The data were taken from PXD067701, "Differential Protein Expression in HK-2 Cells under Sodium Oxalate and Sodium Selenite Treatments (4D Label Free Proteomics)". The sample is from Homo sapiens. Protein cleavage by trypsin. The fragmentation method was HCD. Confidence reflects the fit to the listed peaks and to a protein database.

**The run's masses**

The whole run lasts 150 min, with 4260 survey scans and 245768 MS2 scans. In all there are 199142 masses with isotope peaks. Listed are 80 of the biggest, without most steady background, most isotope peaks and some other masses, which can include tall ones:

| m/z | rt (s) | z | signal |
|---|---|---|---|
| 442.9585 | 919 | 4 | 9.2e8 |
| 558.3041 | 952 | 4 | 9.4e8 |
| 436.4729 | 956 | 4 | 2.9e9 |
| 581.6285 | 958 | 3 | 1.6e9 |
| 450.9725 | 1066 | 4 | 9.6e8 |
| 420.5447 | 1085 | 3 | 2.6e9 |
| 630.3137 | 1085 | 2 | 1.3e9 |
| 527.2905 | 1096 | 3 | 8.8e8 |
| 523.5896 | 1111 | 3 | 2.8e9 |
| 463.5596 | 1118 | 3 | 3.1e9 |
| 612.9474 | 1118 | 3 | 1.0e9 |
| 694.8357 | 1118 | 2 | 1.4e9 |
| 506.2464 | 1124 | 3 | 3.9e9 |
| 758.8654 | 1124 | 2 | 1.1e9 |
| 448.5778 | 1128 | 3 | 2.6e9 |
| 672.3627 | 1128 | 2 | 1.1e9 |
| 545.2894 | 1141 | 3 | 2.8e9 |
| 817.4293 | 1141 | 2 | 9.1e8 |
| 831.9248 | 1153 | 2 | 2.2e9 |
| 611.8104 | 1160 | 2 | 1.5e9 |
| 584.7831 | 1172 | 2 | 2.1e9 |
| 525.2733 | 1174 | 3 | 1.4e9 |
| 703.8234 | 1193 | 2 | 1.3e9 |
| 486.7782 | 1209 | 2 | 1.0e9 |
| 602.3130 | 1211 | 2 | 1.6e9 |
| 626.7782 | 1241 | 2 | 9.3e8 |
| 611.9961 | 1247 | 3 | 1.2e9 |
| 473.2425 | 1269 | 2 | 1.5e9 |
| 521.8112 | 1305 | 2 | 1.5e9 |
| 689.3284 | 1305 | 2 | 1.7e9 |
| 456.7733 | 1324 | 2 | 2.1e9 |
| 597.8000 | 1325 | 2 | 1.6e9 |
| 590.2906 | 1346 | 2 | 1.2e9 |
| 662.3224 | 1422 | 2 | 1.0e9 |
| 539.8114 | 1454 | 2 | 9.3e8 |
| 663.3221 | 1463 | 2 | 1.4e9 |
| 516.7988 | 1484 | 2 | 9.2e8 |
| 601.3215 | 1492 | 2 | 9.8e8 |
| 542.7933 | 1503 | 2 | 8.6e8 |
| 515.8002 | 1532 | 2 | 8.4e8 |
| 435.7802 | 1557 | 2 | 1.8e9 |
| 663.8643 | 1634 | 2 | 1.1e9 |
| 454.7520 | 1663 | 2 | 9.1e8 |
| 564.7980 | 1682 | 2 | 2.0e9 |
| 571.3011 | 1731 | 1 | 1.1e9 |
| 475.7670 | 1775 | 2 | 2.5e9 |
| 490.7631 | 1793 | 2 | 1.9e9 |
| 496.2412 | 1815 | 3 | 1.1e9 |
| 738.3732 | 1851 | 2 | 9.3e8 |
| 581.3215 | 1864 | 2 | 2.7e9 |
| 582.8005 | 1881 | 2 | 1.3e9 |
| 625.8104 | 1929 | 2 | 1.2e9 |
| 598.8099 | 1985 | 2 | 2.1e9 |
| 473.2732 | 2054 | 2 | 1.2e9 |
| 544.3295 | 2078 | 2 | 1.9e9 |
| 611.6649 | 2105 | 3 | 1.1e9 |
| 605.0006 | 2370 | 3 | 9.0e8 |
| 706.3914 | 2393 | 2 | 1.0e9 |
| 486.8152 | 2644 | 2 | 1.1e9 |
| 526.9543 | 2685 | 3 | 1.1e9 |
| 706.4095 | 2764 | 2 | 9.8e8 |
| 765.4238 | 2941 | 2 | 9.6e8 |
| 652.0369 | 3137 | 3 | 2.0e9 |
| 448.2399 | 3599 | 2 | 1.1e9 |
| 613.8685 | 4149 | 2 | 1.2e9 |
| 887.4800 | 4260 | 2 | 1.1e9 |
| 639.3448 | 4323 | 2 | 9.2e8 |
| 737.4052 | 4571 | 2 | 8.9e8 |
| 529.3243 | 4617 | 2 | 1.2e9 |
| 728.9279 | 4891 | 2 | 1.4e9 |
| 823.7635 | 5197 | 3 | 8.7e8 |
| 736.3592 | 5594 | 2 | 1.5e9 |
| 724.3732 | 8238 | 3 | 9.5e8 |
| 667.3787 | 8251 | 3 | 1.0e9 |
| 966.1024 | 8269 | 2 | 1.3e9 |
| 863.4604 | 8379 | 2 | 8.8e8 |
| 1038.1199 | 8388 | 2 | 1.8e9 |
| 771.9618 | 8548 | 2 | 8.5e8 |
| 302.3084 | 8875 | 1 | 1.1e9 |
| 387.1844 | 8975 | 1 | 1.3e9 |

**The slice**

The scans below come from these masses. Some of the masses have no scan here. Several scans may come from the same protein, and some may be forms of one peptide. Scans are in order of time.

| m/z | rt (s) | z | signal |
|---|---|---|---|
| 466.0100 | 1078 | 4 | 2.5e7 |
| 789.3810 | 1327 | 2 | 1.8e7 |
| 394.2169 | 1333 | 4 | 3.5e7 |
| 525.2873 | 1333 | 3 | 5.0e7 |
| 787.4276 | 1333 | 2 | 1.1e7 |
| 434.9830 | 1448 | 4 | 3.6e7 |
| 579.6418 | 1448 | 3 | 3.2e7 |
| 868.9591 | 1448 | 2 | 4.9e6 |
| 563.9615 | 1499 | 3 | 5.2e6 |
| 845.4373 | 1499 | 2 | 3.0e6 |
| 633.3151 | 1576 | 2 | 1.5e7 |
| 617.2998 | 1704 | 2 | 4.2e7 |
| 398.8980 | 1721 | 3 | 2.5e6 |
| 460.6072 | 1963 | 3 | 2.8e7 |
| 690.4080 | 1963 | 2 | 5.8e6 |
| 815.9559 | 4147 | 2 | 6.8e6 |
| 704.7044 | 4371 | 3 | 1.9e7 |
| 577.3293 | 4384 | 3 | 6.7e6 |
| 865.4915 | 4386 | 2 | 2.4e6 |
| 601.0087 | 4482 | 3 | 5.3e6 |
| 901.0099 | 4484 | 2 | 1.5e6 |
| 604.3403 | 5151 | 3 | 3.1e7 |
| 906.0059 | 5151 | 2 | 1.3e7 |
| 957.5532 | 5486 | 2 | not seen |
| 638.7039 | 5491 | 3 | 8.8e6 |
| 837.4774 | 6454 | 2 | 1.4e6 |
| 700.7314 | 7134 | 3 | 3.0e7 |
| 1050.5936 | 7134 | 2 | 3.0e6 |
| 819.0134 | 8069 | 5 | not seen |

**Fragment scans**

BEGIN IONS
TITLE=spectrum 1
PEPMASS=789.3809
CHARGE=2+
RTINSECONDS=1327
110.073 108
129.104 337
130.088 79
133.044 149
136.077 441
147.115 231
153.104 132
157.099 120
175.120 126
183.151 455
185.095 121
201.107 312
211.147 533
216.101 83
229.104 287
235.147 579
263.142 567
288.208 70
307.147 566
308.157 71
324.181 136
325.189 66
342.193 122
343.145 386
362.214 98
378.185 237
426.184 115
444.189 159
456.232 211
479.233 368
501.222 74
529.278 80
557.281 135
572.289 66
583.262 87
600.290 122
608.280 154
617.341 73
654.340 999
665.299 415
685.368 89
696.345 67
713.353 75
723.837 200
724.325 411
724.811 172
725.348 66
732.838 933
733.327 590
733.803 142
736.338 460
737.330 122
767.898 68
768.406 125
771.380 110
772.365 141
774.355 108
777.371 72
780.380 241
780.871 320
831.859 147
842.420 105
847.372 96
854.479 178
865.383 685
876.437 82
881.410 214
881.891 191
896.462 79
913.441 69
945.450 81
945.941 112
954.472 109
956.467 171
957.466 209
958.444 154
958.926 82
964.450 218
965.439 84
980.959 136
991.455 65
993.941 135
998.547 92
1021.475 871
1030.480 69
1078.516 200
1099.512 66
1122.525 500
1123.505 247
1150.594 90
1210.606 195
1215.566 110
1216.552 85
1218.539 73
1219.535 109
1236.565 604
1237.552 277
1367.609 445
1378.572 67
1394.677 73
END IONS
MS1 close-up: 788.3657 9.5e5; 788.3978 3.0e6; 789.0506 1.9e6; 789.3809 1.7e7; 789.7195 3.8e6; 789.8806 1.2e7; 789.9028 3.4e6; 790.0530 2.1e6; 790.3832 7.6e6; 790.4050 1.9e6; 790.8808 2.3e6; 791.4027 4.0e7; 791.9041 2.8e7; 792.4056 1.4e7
Ranked matches:
1. LPMNTGVEAGETAC[Carbamidomethyl]K: confident, 99%
From: Ornithine aminotransferase, mitochondrial (OAT, P04181)
Fragment matches: 129.10 [y1-H2O]; 130.09 [y1-NH3]; 133.04 [imm. C(cam)]; 147.12 [y1]; 157.10 [internal-GV]; 183.15 [a2]; 201.11 [internal-PM-CO]; 211.15 [b2]; 216.10 [internal-NT]; 229.10 [internal-PM]; 307.15 [y2]; 324.18 [b3-H2O]; 343.15 [internal-PMN]; 378.19 [y3]; 456.23 [b4]; 479.23 [y4]; 501.22 [internal-PMNTG]; 557.28 [b5]; 600.29 [internal-PMNTGV]; 608.28 [y5]; 665.30 [y6]; 696.35 [b7-NH3]; 724.33 [y14-NH3++]; 732.84 [y14++]; 736.34 [y7]; 780.87 [p-NH3++]; 842.42 [b8]; 847.37 [y8-H2O]; 865.38 [y8]; 964.45 [y9]; 1021.48 [y10]; 1099.51 [b11]; 1122.53 [y11]; 1219.54 [y12-NH3]; 1236.57 [y12]; 1367.61 [y13]

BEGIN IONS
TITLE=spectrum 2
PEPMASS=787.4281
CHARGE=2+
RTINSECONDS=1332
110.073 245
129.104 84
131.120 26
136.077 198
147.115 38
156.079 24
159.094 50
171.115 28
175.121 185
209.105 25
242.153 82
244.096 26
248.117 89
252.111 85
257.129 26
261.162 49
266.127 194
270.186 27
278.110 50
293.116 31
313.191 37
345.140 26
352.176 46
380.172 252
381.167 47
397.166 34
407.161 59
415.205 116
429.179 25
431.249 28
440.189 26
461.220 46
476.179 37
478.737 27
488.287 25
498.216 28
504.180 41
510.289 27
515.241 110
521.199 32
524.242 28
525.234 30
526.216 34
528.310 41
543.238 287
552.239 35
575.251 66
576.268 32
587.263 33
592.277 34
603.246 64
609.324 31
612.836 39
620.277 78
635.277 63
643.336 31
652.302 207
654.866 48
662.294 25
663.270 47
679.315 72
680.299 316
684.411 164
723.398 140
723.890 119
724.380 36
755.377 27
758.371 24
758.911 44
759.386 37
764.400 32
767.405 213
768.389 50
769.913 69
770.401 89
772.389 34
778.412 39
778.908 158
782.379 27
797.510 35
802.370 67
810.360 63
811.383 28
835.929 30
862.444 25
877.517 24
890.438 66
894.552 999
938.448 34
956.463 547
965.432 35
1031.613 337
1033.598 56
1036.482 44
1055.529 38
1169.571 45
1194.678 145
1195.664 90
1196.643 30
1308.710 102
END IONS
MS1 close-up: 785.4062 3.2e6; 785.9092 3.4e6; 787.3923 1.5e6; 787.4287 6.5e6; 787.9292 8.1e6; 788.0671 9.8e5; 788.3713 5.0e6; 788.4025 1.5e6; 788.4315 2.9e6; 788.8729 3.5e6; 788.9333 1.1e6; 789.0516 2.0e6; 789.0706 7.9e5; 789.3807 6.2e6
Ranked matches:
1. GAHNYHPLPVALER: confident, 99%
From: Ornithine aminotransferase, mitochondrial (OAT, P04181)
Fragment matches: 110.07 [imm. H]; 136.08 [imm. Y]; 171.12 [internal-VA]; 175.12 [y1]; 209.11 [internal-AH]; 248.12 [b3-H2O]; 252.11 [internal-HN]; 266.13 [b3]; 352.18 [a4]; 380.17 [b4]; 488.29 [y4]; 515.24 [a5]; 526.22 [b5-NH3]; 543.24 [b5]; 552.24 [internal-HNYH]; 652.30 [a6]; 654.87 [y11++]; 662.29 [b6-H2O]; 663.27 [b6-NH3]; 680.30 [b6]; 684.41 [y6]; 723.40 [y12++]; 758.91 [y13++]; 778.41 [p-H2O++]; 778.91 [p-NH3++]; 862.44 [a8]; 877.52 [y8-NH3]; 890.44 [b8]; 894.55 [y8]; 1031.61 [y9]; 1194.68 [y10]; 1308.71 [y11]

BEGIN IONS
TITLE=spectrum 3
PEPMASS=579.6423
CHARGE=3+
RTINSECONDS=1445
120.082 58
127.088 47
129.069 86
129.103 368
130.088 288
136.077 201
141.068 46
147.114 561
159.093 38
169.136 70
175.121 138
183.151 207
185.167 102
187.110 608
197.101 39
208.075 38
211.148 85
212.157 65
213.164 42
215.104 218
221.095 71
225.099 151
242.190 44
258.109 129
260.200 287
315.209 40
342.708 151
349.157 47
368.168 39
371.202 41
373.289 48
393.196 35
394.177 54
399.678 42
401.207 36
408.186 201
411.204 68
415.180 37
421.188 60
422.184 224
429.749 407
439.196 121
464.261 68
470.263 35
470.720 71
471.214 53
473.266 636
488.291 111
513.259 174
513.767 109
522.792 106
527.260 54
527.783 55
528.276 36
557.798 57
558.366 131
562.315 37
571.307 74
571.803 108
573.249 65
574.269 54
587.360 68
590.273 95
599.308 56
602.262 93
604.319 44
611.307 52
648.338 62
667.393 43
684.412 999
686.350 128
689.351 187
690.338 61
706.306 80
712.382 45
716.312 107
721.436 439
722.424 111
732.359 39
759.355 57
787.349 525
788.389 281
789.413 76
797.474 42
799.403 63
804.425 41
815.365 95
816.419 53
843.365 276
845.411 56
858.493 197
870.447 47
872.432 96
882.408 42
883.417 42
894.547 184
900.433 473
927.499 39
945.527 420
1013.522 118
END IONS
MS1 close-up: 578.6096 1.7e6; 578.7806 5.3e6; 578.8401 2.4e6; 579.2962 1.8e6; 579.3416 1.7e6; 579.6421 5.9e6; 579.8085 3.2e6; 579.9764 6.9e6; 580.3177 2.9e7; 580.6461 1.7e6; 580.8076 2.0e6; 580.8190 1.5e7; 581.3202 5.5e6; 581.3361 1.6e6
Relative to scan 2, this peptide measures about 163.06 Da heavier. Shared peaks include that scan's y1, y4, y6 and y8. Moved by the same mass: that scan's b5 to 706.31 (b6 here), b6 to 843.37 (b7 here).
Ranked matches:
1. YGAHNYHPLPVALER: confident, 99%
From: Ornithine aminotransferase, mitochondrial (OAT, P04181)
Fragment matches: 136.08 [imm. Y]; 175.12 [y1]; 215.10 [b4++]; 221.10 [b2]; 342.71 [y6++]; 422.18 [b7++]; 470.72 [b8++]; 488.29 [y4]; 527.26 [b9++]; 587.36 [y5]; 667.39 [y6-NH3]; 684.41 [y6]; 706.31 [b6]; 815.37 [a7]; 843.37 [b7]; 894.55 [y8]

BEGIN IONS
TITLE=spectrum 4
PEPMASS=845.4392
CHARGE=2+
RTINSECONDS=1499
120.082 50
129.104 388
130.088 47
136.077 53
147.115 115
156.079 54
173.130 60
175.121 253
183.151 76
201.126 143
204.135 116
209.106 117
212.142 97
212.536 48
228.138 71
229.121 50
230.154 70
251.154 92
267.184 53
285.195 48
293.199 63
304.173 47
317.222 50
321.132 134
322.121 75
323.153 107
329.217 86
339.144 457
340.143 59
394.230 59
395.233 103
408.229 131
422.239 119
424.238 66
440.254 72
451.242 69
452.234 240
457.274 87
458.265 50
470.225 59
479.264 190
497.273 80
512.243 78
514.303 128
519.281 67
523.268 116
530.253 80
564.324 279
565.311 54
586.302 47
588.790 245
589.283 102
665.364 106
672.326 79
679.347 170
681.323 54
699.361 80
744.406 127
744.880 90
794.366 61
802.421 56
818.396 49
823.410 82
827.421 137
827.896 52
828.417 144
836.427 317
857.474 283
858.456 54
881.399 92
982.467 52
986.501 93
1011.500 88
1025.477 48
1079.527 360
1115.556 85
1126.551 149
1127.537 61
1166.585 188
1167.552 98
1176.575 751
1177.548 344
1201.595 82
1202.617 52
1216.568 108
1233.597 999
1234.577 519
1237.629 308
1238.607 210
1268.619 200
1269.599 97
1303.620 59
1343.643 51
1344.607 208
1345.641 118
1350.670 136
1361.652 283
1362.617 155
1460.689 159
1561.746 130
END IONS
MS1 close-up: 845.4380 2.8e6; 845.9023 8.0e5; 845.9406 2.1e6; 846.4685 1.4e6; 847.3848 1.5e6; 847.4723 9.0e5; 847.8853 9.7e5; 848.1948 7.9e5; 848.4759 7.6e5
Ranked matches:
1. KTVQGPPTSDDIFER: confident, 99%
From: Ornithine aminotransferase, mitochondrial (OAT, P04181)
Fragment matches: 120.08 [imm. F]; 175.12 [y1]; 212.14 [b2-H2O]; 230.15 [b2]; 329.22 [b3]; 440.25 [b4-NH3]; 451.24 [y3]; 457.27 [b4]; 497.27 [b5-NH3]; 514.30 [b5]; 564.32 [y4]; 588.79 [y10++]; 672.33 [y12-H2O++]; 679.35 [y5]; 681.32 [y12++]; 794.37 [y6]; 836.43 [p-H2O++]; 881.40 [y7]; 982.47 [y8]; 1011.50 [b10]; 1079.53 [y9]; 1126.55 [b11]; 1176.58 [y10]; 1216.57 [y11-NH3]; 1233.60 [y11]; 1343.64 [y12-H2O]; 1344.61 [y12-NH3]; 1361.65 [y12]; 1460.69 [y13]; 1561.75 [y14]

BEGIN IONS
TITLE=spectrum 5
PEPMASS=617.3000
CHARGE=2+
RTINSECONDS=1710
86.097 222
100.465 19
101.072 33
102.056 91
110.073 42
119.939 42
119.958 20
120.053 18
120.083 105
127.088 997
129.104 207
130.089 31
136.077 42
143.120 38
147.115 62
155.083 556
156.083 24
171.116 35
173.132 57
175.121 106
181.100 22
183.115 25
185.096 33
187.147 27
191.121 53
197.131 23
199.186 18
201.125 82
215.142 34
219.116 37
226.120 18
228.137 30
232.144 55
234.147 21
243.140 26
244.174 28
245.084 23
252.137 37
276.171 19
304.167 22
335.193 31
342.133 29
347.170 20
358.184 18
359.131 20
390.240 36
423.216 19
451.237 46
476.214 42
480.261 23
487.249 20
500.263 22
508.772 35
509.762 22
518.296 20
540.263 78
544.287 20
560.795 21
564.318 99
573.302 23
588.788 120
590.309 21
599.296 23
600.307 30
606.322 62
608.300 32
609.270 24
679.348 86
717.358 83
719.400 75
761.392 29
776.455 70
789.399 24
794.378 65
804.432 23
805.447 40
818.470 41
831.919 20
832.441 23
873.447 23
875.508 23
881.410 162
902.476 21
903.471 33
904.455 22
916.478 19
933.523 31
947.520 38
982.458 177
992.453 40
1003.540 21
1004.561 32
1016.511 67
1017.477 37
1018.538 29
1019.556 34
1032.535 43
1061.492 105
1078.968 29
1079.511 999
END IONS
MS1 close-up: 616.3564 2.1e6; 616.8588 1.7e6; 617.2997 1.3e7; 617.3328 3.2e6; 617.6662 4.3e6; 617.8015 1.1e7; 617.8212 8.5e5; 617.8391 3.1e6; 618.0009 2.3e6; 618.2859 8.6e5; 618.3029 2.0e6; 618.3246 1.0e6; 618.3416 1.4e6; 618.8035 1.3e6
Relative to scan 4, the neutral mass is about 456.28 Da lighter. The peaks in common include scan 4's y3, y4, y5, y6, y7, y8, y9 and y10++.
Ranked matches:
1. GPPTSDDIFER: confident, 99%
From: Ornithine aminotransferase, mitochondrial (OAT, P04181)
Fragment matches: 86.10 [imm. L/I]; 102.06 [imm. E]; 120.08 [imm. F]; 127.09 [a2]; 155.08 [b2]; 175.12 [y1]; 252.14 [b3]; 304.17 [y2]; 451.24 [y3]; 540.26 [y9++]; 564.32 [y4]; 588.79 [y10++]; 608.30 [p-H2O++]; 679.35 [y5]; 794.38 [y6]; 881.41 [y7]; 982.46 [y8]; 1061.49 [y9-H2O]; 1079.51 [y9]

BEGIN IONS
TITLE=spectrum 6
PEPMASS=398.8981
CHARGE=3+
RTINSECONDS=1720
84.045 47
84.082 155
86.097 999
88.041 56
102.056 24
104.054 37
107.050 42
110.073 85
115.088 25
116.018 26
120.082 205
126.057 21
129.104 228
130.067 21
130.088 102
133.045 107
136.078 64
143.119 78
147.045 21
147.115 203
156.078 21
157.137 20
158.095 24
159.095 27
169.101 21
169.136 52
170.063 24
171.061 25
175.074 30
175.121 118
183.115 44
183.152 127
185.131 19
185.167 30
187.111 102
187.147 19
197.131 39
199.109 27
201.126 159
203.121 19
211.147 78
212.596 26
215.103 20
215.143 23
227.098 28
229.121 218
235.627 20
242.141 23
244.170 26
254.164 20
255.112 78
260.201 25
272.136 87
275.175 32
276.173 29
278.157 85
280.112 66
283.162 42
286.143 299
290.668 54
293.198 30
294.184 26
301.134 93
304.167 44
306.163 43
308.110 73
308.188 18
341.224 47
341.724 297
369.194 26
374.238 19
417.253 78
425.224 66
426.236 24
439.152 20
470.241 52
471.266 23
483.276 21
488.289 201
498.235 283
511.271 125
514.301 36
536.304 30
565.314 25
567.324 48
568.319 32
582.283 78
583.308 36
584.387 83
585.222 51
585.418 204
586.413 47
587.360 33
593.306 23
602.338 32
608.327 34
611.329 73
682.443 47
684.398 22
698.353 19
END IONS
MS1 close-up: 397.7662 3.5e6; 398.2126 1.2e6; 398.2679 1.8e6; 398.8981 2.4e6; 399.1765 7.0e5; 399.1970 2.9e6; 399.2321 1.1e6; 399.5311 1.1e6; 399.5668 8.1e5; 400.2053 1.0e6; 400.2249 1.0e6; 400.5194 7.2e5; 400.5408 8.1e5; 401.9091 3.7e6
Compared with scan 2, this peptide measures about 379.17 Da lighter. Shared peaks include that scan's y1 and y4. Shifted by that mass: scan 2's b6 to 301.13 (b2 here), b8 to 511.27 (b4 here).
Ranked matches:
1. YHPLPVALER: fairly confident, 90%
From: Ornithine aminotransferase, mitochondrial (OAT, P04181)
Fragment matches: 84.05 [imm. E-H2O]; 86.10 [imm. L/I]; 102.06 [imm. E]; 110.07 [imm. H]; 136.08 [imm. Y]; 158.10 [y1-NH3]; 175.12 [y1]; 294.18 [y5++]; 301.13 [b2]; 304.17 [y2]; 417.25 [y3]; 471.27 [y4-NH3]; 483.28 [a4]; 488.29 [y4]; 511.27 [b4]; 587.36 [y5]; 608.33 [b5]

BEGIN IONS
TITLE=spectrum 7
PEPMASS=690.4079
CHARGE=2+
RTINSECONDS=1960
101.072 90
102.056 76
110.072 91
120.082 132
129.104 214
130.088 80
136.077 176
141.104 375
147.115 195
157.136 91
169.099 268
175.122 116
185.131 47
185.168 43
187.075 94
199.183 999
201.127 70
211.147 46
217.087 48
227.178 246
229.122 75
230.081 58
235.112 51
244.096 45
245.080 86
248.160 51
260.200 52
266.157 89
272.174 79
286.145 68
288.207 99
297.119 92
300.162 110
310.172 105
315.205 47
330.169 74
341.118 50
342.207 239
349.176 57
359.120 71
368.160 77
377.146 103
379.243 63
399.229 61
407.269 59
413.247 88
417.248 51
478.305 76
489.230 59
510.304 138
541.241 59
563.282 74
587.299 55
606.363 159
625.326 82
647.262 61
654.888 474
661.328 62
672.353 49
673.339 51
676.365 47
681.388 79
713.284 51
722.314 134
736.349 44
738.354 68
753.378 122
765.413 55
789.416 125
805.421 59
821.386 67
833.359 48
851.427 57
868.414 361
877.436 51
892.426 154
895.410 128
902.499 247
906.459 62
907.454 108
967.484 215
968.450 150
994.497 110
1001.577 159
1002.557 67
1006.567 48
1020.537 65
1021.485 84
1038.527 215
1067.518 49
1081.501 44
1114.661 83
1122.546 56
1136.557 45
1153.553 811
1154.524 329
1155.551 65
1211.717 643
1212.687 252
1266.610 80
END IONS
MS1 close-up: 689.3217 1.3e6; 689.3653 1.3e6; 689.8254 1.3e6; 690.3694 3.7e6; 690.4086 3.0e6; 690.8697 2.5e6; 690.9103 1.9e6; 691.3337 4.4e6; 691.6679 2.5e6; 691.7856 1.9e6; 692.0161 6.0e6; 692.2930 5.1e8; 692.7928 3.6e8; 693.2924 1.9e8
Ranked matches:
1. APPLVIKEDELR: confident, 99%
From: Ornithine aminotransferase, mitochondrial (OAT, P04181)
Fragment matches: 102.06 [imm. E]; 141.10 [a2]; 169.10 [b2]; 175.12 [y1]; 266.16 [b3]; 288.21 [y2]; 379.24 [b4]; 407.27 [internal-PPLV]; 417.25 [y3]; 478.31 [b5]; 606.36 [y10++]; 654.89 [y11++]; 661.33 [y5]; 681.39 [p-H2O++]; 789.42 [y6]; 902.50 [y7]; 1001.58 [y8]; 1114.66 [y9]; 1211.72 [y10]

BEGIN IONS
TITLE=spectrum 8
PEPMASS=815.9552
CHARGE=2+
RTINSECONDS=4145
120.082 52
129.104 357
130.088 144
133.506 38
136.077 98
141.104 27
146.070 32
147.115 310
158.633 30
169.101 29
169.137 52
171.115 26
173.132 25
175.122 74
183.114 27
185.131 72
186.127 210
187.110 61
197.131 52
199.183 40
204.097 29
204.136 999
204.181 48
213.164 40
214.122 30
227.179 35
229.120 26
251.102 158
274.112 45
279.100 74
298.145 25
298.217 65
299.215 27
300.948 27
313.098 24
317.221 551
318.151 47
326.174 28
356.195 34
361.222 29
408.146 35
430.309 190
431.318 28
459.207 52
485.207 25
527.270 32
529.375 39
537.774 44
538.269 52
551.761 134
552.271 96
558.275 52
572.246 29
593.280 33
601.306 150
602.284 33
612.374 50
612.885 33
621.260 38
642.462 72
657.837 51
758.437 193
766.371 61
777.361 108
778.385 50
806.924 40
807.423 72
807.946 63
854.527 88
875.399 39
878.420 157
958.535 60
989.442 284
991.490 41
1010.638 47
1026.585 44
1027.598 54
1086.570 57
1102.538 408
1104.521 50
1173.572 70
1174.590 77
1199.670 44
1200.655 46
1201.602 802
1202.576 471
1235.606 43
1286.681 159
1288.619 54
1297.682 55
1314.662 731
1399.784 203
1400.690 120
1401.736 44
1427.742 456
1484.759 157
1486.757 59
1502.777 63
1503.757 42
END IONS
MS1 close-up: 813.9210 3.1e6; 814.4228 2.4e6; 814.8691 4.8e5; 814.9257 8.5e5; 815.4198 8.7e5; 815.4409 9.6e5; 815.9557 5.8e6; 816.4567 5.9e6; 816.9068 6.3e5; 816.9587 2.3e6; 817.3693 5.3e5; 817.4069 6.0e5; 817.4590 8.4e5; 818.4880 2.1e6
Ranked matches:
1. DYENVRPDIVLLGK: confident, 99%
From: Ornithine aminotransferase, mitochondrial (OAT, P04181)
Fragment matches: 129.10 [y1-H2O]; 130.09 [y1-NH3]; 136.08 [imm. Y]; 147.12 [y1]; 171.12 [internal-LG]; 186.13 [y2-H2O]; 187.11 [y2-NH3]; 199.18 [internal-LL-CO]; 204.14 [y2]; 214.12 [internal-NV]; 227.18 [internal-LL]; 229.12 [internal-DI]; 251.10 [a2]; 279.10 [b2]; 317.22 [y3]; 326.17 [internal-PDI]; 408.15 [b3]; 430.31 [y4]; 529.38 [y5]; 551.76 [b9++]; 601.31 [b10++]; 612.37 [y11++]; 621.26 [b5]; 642.46 [y6]; 657.84 [b11++]; 758.44 [y13++]; 777.36 [b6]; 806.92 [p-H2O++]; 807.42 [p-NH3++]; 854.53 [y8]; 989.44 [b8]; 1010.64 [y9]; 1102.54 [b9]; 1201.60 [b10]; 1286.68 [a11]; 1314.66 [b11]; 1427.74 [b12]; 1484.76 [b13]

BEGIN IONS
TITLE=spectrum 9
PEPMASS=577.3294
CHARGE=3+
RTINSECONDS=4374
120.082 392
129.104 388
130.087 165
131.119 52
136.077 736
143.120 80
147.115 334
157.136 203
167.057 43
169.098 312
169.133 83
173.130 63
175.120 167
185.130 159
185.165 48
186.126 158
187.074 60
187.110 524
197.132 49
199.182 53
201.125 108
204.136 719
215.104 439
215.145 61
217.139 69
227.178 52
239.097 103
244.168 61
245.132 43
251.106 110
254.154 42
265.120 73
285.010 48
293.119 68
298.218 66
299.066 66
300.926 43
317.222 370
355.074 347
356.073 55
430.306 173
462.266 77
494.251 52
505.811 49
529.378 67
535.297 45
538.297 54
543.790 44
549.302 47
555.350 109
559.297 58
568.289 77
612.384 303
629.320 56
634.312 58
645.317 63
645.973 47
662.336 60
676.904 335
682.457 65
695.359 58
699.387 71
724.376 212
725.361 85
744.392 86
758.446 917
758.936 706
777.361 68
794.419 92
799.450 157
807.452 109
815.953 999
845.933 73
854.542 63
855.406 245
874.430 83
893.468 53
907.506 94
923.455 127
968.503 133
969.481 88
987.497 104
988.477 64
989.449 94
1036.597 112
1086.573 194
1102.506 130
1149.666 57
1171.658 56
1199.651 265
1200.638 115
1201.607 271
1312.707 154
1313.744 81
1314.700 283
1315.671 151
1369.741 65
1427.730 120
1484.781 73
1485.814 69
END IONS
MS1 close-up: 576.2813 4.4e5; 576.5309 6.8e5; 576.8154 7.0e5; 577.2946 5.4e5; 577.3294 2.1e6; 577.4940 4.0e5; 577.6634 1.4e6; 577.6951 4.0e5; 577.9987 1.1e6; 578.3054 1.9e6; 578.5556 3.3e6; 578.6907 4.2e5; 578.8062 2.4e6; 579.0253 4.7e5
Relative to scan 8, this peptide measures about 99.07 Da heavier. Recurring here: scan 8's y1, y2, y3, y4, y5, y8, y11++ and y13++. Shifted by that mass: scan 8's b9 to 1201.61 (b10 here).
Ranked matches:
1. VDYENVRPDIVLLGK: confident, 99%
From: Ornithine aminotransferase, mitochondrial (OAT, P04181)
Fragment matches: 129.10 [y1-H2O]; 130.09 [y1-NH3]; 136.08 [imm. Y]; 147.12 [y1]; 186.13 [y2-H2O]; 187.11 [a2]; 204.14 [y2]; 215.10 [b2]; 317.22 [y3]; 430.31 [y4]; 529.38 [y5]; 612.38 [y11++]; 676.90 [y12++]; 758.45 [y13++]; 815.95 [y14++]; 854.54 [y8]; 1201.61 [b10]

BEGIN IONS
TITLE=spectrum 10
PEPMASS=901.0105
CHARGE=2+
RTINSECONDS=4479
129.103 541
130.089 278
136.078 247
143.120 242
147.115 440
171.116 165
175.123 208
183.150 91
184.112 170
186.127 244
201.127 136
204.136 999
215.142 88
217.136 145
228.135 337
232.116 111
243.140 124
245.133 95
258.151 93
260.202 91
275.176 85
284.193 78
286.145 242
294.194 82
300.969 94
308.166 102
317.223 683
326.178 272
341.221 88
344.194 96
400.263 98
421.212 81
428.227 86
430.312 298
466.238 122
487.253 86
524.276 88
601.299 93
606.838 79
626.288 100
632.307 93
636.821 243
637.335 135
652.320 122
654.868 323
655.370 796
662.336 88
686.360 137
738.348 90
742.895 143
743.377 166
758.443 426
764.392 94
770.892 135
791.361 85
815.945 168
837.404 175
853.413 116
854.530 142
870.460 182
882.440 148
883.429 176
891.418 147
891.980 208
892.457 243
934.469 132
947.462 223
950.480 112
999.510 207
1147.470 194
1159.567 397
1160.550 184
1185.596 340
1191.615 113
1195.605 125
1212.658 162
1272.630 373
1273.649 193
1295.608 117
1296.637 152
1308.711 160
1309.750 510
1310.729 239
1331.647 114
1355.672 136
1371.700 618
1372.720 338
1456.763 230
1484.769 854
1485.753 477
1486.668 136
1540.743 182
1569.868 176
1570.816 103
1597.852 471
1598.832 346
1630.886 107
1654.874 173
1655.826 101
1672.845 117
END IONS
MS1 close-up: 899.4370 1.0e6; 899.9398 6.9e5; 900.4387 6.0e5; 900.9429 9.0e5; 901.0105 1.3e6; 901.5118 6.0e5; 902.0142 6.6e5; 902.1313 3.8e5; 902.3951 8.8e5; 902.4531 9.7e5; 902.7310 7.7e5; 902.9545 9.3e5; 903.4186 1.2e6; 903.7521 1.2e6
Relative to scan 9, the neutral mass is about 71.04 Da heavier. Shared peaks include scan 9's y1, y2, y3, y4, y8, y13++ and y14++. Moved by the same mass: scan 9's b2 to 286.15 (b3 here), b10 to 1272.63 (b11 here).
Ranked matches:
1. AVDYENVRPDIVLLGK: confident, 99%
From: Ornithine aminotransferase, mitochondrial (OAT, P04181)
Fragment matches: 129.10 [y1-H2O]; 130.09 [y1-NH3]; 136.08 [imm. Y]; 143.12 [a2]; 147.12 [y1]; 171.12 [b2]; 186.13 [y2-H2O]; 204.14 [y2]; 258.15 [a3]; 286.15 [b3]; 317.22 [y3]; 430.31 [y4]; 636.82 [b11++]; 686.36 [b12++]; 742.90 [b13++]; 758.44 [y13++]; 791.36 [b7]; 815.95 [y14++]; 854.53 [y8]; 891.98 [p-H2O++]; 947.46 [b8]; 1159.57 [b10]; 1272.63 [b11]; 1371.70 [b12]; 1484.77 [b13]; 1569.87 [a14]; 1597.85 [b14]; 1630.89 [y14]; 1654.87 [b15]

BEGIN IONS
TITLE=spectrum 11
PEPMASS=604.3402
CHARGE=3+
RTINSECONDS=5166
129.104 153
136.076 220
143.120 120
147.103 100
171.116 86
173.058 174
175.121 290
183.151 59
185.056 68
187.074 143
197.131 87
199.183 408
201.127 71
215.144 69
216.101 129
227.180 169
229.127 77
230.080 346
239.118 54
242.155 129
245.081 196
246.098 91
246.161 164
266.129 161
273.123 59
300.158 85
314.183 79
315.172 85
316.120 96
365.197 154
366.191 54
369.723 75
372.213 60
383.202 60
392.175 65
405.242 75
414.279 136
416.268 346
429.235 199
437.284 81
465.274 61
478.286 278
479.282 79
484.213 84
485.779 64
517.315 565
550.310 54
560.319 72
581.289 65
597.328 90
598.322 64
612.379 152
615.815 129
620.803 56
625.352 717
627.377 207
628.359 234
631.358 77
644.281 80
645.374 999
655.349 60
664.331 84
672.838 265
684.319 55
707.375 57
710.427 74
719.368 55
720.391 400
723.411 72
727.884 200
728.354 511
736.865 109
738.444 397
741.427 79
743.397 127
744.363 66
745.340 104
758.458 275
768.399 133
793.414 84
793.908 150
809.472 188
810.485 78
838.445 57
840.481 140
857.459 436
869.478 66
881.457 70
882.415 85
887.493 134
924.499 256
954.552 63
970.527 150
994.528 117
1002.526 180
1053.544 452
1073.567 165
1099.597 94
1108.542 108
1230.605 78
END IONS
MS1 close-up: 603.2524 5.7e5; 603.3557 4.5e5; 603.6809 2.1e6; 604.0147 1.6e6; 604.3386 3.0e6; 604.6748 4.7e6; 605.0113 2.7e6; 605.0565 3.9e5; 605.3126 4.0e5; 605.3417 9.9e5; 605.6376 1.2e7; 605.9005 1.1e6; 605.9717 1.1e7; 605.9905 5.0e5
Ranked matches:
1. HQVLFIADEIQTGLAR: confident, 99%
From: Ornithine aminotransferase, mitochondrial (OAT, P04181)
Fragment matches: 175.12 [y1]; 229.13 [y2-NH3]; 242.16 [internal-GLA]; 246.16 [y2]; 266.13 [b2]; 300.16 [internal-IAD]; 314.18 [y6-H2O++]; 365.20 [b3]; 369.72 [b6++]; 405.24 [b7++]; 416.27 [y4]; 478.29 [b4]; 517.32 [y5]; 598.32 [p-H2O+++]; 625.35 [b5]; 628.36 [y6-NH3]; 645.37 [y6]; 738.44 [b6]; 741.43 [y7-NH3]; 758.46 [y7]; 809.47 [b7]; 869.48 [y8-H2O]; 887.49 [y8]; 924.50 [b8]; 1002.53 [y9]; 1053.54 [b9]; 1073.57 [y10]

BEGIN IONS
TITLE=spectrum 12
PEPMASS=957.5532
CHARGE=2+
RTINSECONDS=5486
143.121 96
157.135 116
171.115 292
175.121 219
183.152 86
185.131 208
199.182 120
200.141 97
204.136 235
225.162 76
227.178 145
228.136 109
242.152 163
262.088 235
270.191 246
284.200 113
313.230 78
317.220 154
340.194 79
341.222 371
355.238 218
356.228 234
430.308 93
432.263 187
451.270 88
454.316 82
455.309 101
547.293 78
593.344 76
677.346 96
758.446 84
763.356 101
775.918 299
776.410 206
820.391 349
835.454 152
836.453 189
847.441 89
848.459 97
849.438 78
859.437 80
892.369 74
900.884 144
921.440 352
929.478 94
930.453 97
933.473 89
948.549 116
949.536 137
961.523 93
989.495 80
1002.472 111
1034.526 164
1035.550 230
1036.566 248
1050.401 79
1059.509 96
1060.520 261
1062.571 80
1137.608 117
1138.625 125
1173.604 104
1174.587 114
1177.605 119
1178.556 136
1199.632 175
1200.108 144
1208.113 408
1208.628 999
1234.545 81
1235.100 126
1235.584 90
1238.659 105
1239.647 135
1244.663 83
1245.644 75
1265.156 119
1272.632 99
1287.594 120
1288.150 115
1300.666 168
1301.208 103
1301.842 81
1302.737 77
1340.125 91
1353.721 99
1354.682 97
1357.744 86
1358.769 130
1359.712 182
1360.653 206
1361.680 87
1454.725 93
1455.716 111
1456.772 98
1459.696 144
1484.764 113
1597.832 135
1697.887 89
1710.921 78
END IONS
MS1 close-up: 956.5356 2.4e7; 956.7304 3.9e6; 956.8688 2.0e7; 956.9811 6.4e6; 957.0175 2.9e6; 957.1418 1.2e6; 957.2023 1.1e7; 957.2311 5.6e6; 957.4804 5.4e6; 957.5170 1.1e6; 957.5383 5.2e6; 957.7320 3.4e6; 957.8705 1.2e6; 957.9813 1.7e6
Ranked matches:
1. LAVDYENVRPDIVLLGK: doubtful, 35%
From: Ornithine aminotransferase, mitochondrial (OAT, P04181), if the peptide is right
Fragment matches: 157.14 [a2]; 185.13 [b2]; 204.14 [y2]; 284.20 [b3]; 317.22 [y3]; 430.31 [y4]; 758.45 [y13++]; 948.55 [p-H2O++]; 1272.63 [b11]; 1484.76 [b13]; 1597.83 [b14]; 1710.92 [b15]

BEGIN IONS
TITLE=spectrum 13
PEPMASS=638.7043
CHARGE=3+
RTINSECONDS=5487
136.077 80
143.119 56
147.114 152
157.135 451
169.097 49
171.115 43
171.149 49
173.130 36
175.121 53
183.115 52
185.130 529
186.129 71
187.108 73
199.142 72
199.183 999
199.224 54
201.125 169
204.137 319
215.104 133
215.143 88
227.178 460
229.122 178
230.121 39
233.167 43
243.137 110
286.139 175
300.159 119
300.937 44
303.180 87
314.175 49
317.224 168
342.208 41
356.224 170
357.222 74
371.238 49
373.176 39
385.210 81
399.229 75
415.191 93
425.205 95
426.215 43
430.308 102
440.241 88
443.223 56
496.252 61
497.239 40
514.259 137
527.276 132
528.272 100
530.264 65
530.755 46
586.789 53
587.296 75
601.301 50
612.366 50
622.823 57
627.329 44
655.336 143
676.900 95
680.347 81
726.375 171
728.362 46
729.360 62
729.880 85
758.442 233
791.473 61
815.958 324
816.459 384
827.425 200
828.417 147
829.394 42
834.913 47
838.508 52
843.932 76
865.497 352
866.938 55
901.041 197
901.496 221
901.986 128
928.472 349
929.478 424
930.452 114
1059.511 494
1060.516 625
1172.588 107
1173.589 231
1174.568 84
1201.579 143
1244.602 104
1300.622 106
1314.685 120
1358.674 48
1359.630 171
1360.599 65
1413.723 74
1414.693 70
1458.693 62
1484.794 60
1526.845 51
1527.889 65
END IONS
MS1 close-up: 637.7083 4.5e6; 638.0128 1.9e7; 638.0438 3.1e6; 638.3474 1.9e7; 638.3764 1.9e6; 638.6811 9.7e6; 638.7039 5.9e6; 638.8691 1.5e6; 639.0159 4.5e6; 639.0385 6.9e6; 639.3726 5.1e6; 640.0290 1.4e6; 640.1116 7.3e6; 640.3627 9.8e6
Compared with scan 10, the neutral mass is about 113.08 Da heavier. Recurring here: that scan's y1, y2, y3, y4, y13++ and y14++. Shifted by that mass: that scan's b3 to 399.23 (b4 here), b12 to 1484.79 (b13 here).
Ranked matches:
1. LAVDYENVRPDIVLLGK: confident, 99%
From: Ornithine aminotransferase, mitochondrial (OAT, P04181)
Fragment matches: 136.08 [imm. Y]; 147.11 [y1]; 157.14 [a2]; 185.13 [b2]; 187.11 [y2-NH3]; 204.14 [y2]; 317.22 [y3]; 399.23 [b4]; 430.31 [y4]; 676.90 [y12++]; 758.44 [y13++]; 815.96 [y14++]; 816.46 [y14++ isotope]; 865.50 [y15++]; 1484.79 [b13]

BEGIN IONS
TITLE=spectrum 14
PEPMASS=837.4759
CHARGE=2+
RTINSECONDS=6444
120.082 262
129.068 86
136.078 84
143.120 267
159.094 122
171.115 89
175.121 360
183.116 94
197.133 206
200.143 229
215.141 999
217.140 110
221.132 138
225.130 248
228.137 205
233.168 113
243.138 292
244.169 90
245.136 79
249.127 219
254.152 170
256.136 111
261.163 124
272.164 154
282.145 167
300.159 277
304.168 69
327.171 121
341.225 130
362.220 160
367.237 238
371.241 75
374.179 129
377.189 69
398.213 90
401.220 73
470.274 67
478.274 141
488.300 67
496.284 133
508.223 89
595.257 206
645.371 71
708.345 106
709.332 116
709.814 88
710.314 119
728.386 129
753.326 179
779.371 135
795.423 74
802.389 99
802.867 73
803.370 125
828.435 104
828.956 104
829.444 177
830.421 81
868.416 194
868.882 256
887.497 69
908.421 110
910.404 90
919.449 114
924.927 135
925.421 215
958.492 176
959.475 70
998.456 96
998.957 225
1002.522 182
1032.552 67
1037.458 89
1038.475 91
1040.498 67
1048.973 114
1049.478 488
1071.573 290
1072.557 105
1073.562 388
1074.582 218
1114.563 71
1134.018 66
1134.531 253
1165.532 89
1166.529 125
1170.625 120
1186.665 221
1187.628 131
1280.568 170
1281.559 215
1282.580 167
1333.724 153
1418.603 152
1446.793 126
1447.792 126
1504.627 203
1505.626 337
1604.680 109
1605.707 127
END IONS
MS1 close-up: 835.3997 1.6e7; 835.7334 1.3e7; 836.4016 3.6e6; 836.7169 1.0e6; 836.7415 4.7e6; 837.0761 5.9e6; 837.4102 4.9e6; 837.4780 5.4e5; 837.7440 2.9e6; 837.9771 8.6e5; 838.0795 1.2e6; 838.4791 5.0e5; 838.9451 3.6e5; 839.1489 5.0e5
Compared with scan 11, the neutral mass is about 137.06 Da lighter. Recurring here: that scan's y1, y6, y8, y9 and y10. Moved by the same mass: scan 11's b3 to 228.14 (b2 here), b4 to 341.23 (b3 here).
Ranked matches:
1. QVLFIADEIQTGLAR: confident, 99%
From: Ornithine aminotransferase, mitochondrial (OAT, P04181)
Fragment matches: 120.08 [imm. F]; 175.12 [y1]; 200.14 [a2]; 228.14 [b2]; 341.23 [b3]; 470.27 [b4-H2O]; 645.37 [y6]; 828.96 [p-NH3++]; 887.50 [y8]; 1002.52 [y9]; 1073.56 [y10]; 1186.67 [y11]; 1333.72 [y12]; 1446.79 [y13]; 1447.79 [y13 isotope]

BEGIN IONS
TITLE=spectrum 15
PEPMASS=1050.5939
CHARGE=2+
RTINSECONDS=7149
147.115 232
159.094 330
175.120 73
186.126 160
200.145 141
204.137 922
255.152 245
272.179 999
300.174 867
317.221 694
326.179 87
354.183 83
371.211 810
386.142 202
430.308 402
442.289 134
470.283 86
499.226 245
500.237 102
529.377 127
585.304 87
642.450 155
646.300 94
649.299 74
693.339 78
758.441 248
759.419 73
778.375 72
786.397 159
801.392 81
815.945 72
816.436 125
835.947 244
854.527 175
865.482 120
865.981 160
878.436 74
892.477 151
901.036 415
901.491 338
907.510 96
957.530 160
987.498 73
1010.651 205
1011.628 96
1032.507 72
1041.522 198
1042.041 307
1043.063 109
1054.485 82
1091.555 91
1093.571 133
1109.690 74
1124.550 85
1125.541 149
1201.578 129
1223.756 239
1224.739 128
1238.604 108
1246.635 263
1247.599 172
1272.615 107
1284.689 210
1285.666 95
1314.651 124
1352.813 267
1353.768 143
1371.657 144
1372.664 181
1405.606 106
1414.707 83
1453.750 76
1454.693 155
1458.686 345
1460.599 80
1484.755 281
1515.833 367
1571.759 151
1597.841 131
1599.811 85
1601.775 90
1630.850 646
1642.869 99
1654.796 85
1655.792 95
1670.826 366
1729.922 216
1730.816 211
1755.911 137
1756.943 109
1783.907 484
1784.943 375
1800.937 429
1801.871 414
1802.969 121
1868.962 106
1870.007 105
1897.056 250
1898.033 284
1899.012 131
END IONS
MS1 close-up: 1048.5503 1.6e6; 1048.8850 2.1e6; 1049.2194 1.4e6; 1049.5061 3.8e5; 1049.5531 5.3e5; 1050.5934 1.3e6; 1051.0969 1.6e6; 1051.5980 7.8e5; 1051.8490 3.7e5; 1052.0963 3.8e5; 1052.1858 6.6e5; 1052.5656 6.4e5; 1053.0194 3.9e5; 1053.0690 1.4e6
Against scan 13, the neutral mass is about 186.08 Da heavier. Shared peaks include that scan's y1, y2, y3, y4, y13++, y14++ and y15++. Moved by the same mass: that scan's b2 to 371.21 (b3 here), b4 to 585.30 (b5 here).
Ranked matches:
1. WLAVDYENVRPDIVLLGK: confident, 99%
From: Ornithine aminotransferase, mitochondrial (OAT, P04181)
Fragment matches: 147.12 [y1]; 159.09 [imm. W]; 186.13 [y2-H2O]; 204.14 [y2]; 272.18 [a2]; 300.17 [b2]; 317.22 [y3]; 371.21 [b3]; 430.31 [y4]; 470.28 [b4]; 529.38 [y5]; 585.30 [b5]; 642.45 [y6]; 758.44 [y13++]; 786.40 [b13++]; 815.95 [y14++]; 835.95 [b14++]; 854.53 [y8]; 865.48 [y15++]; 865.98 [y15++ isotope]; 892.48 [b15++]; 957.53 [y17++]; 1010.65 [y9]; 1109.69 [y10]; 1223.76 [y11]; 1246.64 [b10]; 1352.81 [y12]; 1458.69 [b12]; 1515.83 [y13]; 1571.76 [b13]; 1630.85 [y14]; 1642.87 [a14]; 1670.83 [b14]; 1729.92 [y15]; 1783.91 [b15]; 1897.06 [b16]

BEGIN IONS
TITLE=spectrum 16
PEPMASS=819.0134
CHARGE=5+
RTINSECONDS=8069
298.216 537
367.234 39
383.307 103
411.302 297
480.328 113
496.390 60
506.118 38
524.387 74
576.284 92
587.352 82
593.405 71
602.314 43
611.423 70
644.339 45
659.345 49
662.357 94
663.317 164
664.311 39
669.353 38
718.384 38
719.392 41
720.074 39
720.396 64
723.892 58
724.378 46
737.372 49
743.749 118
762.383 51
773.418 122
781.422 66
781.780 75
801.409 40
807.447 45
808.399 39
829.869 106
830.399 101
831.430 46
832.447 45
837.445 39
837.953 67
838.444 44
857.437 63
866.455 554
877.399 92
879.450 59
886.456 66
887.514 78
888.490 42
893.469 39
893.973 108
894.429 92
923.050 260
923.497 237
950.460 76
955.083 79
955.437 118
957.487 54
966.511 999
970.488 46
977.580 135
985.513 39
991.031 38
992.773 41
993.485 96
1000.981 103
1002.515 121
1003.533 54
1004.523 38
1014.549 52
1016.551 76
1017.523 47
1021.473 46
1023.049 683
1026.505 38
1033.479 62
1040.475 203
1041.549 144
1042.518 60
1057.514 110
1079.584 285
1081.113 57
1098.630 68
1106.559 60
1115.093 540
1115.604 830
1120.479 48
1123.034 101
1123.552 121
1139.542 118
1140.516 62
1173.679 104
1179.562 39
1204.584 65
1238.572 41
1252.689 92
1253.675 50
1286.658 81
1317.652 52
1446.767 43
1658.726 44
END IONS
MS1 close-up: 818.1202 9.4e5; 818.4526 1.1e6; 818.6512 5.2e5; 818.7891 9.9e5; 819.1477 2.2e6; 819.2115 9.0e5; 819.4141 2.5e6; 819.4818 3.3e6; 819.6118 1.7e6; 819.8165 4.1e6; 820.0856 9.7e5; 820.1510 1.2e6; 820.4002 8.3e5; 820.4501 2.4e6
Ranked matches:
1. ALSGGLYPVSAVLC[Carbamidomethyl]DDDIMLTIKPGEHGSTYGGNPLGC[Carbamidomethyl]R: fairly confident, 90%
From: Ornithine aminotransferase, mitochondrial (OAT, P04181)
Fragment matches: 602.31 [y5]; 644.34 [b7-H2O]; 662.36 [b7]; 829.87 [y16++]; 830.40 [y8]; 950.46 [y18++]; 955.08 [y26+++]; 1000.98 [y19++]; 1016.55 [b11]; 1057.51 [y20++]; 1115.60 [b12]; 1123.03 [y21++]; 1238.57 [y12]; 1658.73 [y16]

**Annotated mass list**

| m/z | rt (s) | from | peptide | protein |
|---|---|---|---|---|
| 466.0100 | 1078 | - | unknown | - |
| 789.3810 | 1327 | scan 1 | LPMNTGVEAGETAC[Carbamidomethyl]K | OAT |
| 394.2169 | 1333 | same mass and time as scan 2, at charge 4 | GAHNYHPLPVALER | OAT |
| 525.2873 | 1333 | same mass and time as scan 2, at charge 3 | GAHNYHPLPVALER | OAT |
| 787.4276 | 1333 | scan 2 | GAHNYHPLPVALER | OAT |
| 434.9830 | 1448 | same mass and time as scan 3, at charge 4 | YGAHNYHPLPVALER | OAT |
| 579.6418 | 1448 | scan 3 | YGAHNYHPLPVALER | OAT |
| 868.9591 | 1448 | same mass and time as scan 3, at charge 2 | YGAHNYHPLPVALER | OAT |
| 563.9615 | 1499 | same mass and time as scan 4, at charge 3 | KTVQGPPTSDDIFER | OAT |
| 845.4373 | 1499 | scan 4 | KTVQGPPTSDDIFER | OAT |
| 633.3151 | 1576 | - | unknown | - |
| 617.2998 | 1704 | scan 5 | GPPTSDDIFER | OAT |
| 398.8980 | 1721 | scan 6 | YHPLPVALER | OAT |
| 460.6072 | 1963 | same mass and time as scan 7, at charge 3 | APPLVIKEDELR | OAT |
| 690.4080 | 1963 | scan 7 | APPLVIKEDELR | OAT |
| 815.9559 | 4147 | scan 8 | DYENVRPDIVLLGK | OAT |
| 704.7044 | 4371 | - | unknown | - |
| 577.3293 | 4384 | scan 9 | VDYENVRPDIVLLGK | OAT |
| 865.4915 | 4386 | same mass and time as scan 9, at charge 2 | VDYENVRPDIVLLGK | OAT |
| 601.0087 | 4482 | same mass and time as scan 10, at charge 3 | AVDYENVRPDIVLLGK | OAT |
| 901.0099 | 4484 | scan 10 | AVDYENVRPDIVLLGK | OAT |
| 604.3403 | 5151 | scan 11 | HQVLFIADEIQTGLAR | OAT |
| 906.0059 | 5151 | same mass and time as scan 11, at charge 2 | HQVLFIADEIQTGLAR | OAT |
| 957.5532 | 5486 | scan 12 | LAVDYENVRPDIVLLGK (only a guess) | OAT, if the peptide is right |
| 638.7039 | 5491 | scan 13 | LAVDYENVRPDIVLLGK | OAT |
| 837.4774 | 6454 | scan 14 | QVLFIADEIQTGLAR | OAT |
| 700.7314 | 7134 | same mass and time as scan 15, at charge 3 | WLAVDYENVRPDIVLLGK | OAT |
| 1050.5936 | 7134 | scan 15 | WLAVDYENVRPDIVLLGK | OAT |
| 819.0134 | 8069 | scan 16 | ALSGGLYPVSAVLC[Carbamidomethyl]DDDIMLTIKPGEHGSTYGGNPLGC[Carbamidomethyl]R | OAT |

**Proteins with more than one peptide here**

- Scans 1, 2, 3, 4, 5, 6, 7, 8, 9, 10, 11, 13, 14, 15 and 16: 15 peptides of Ornithine aminotransferase, mitochondrial (OAT, P04181). These scans cover residues 32-46, 50-64, 137-151, 256-271, 275-331 and 415-426 of its 439 residues. Scan 12 may belong here too.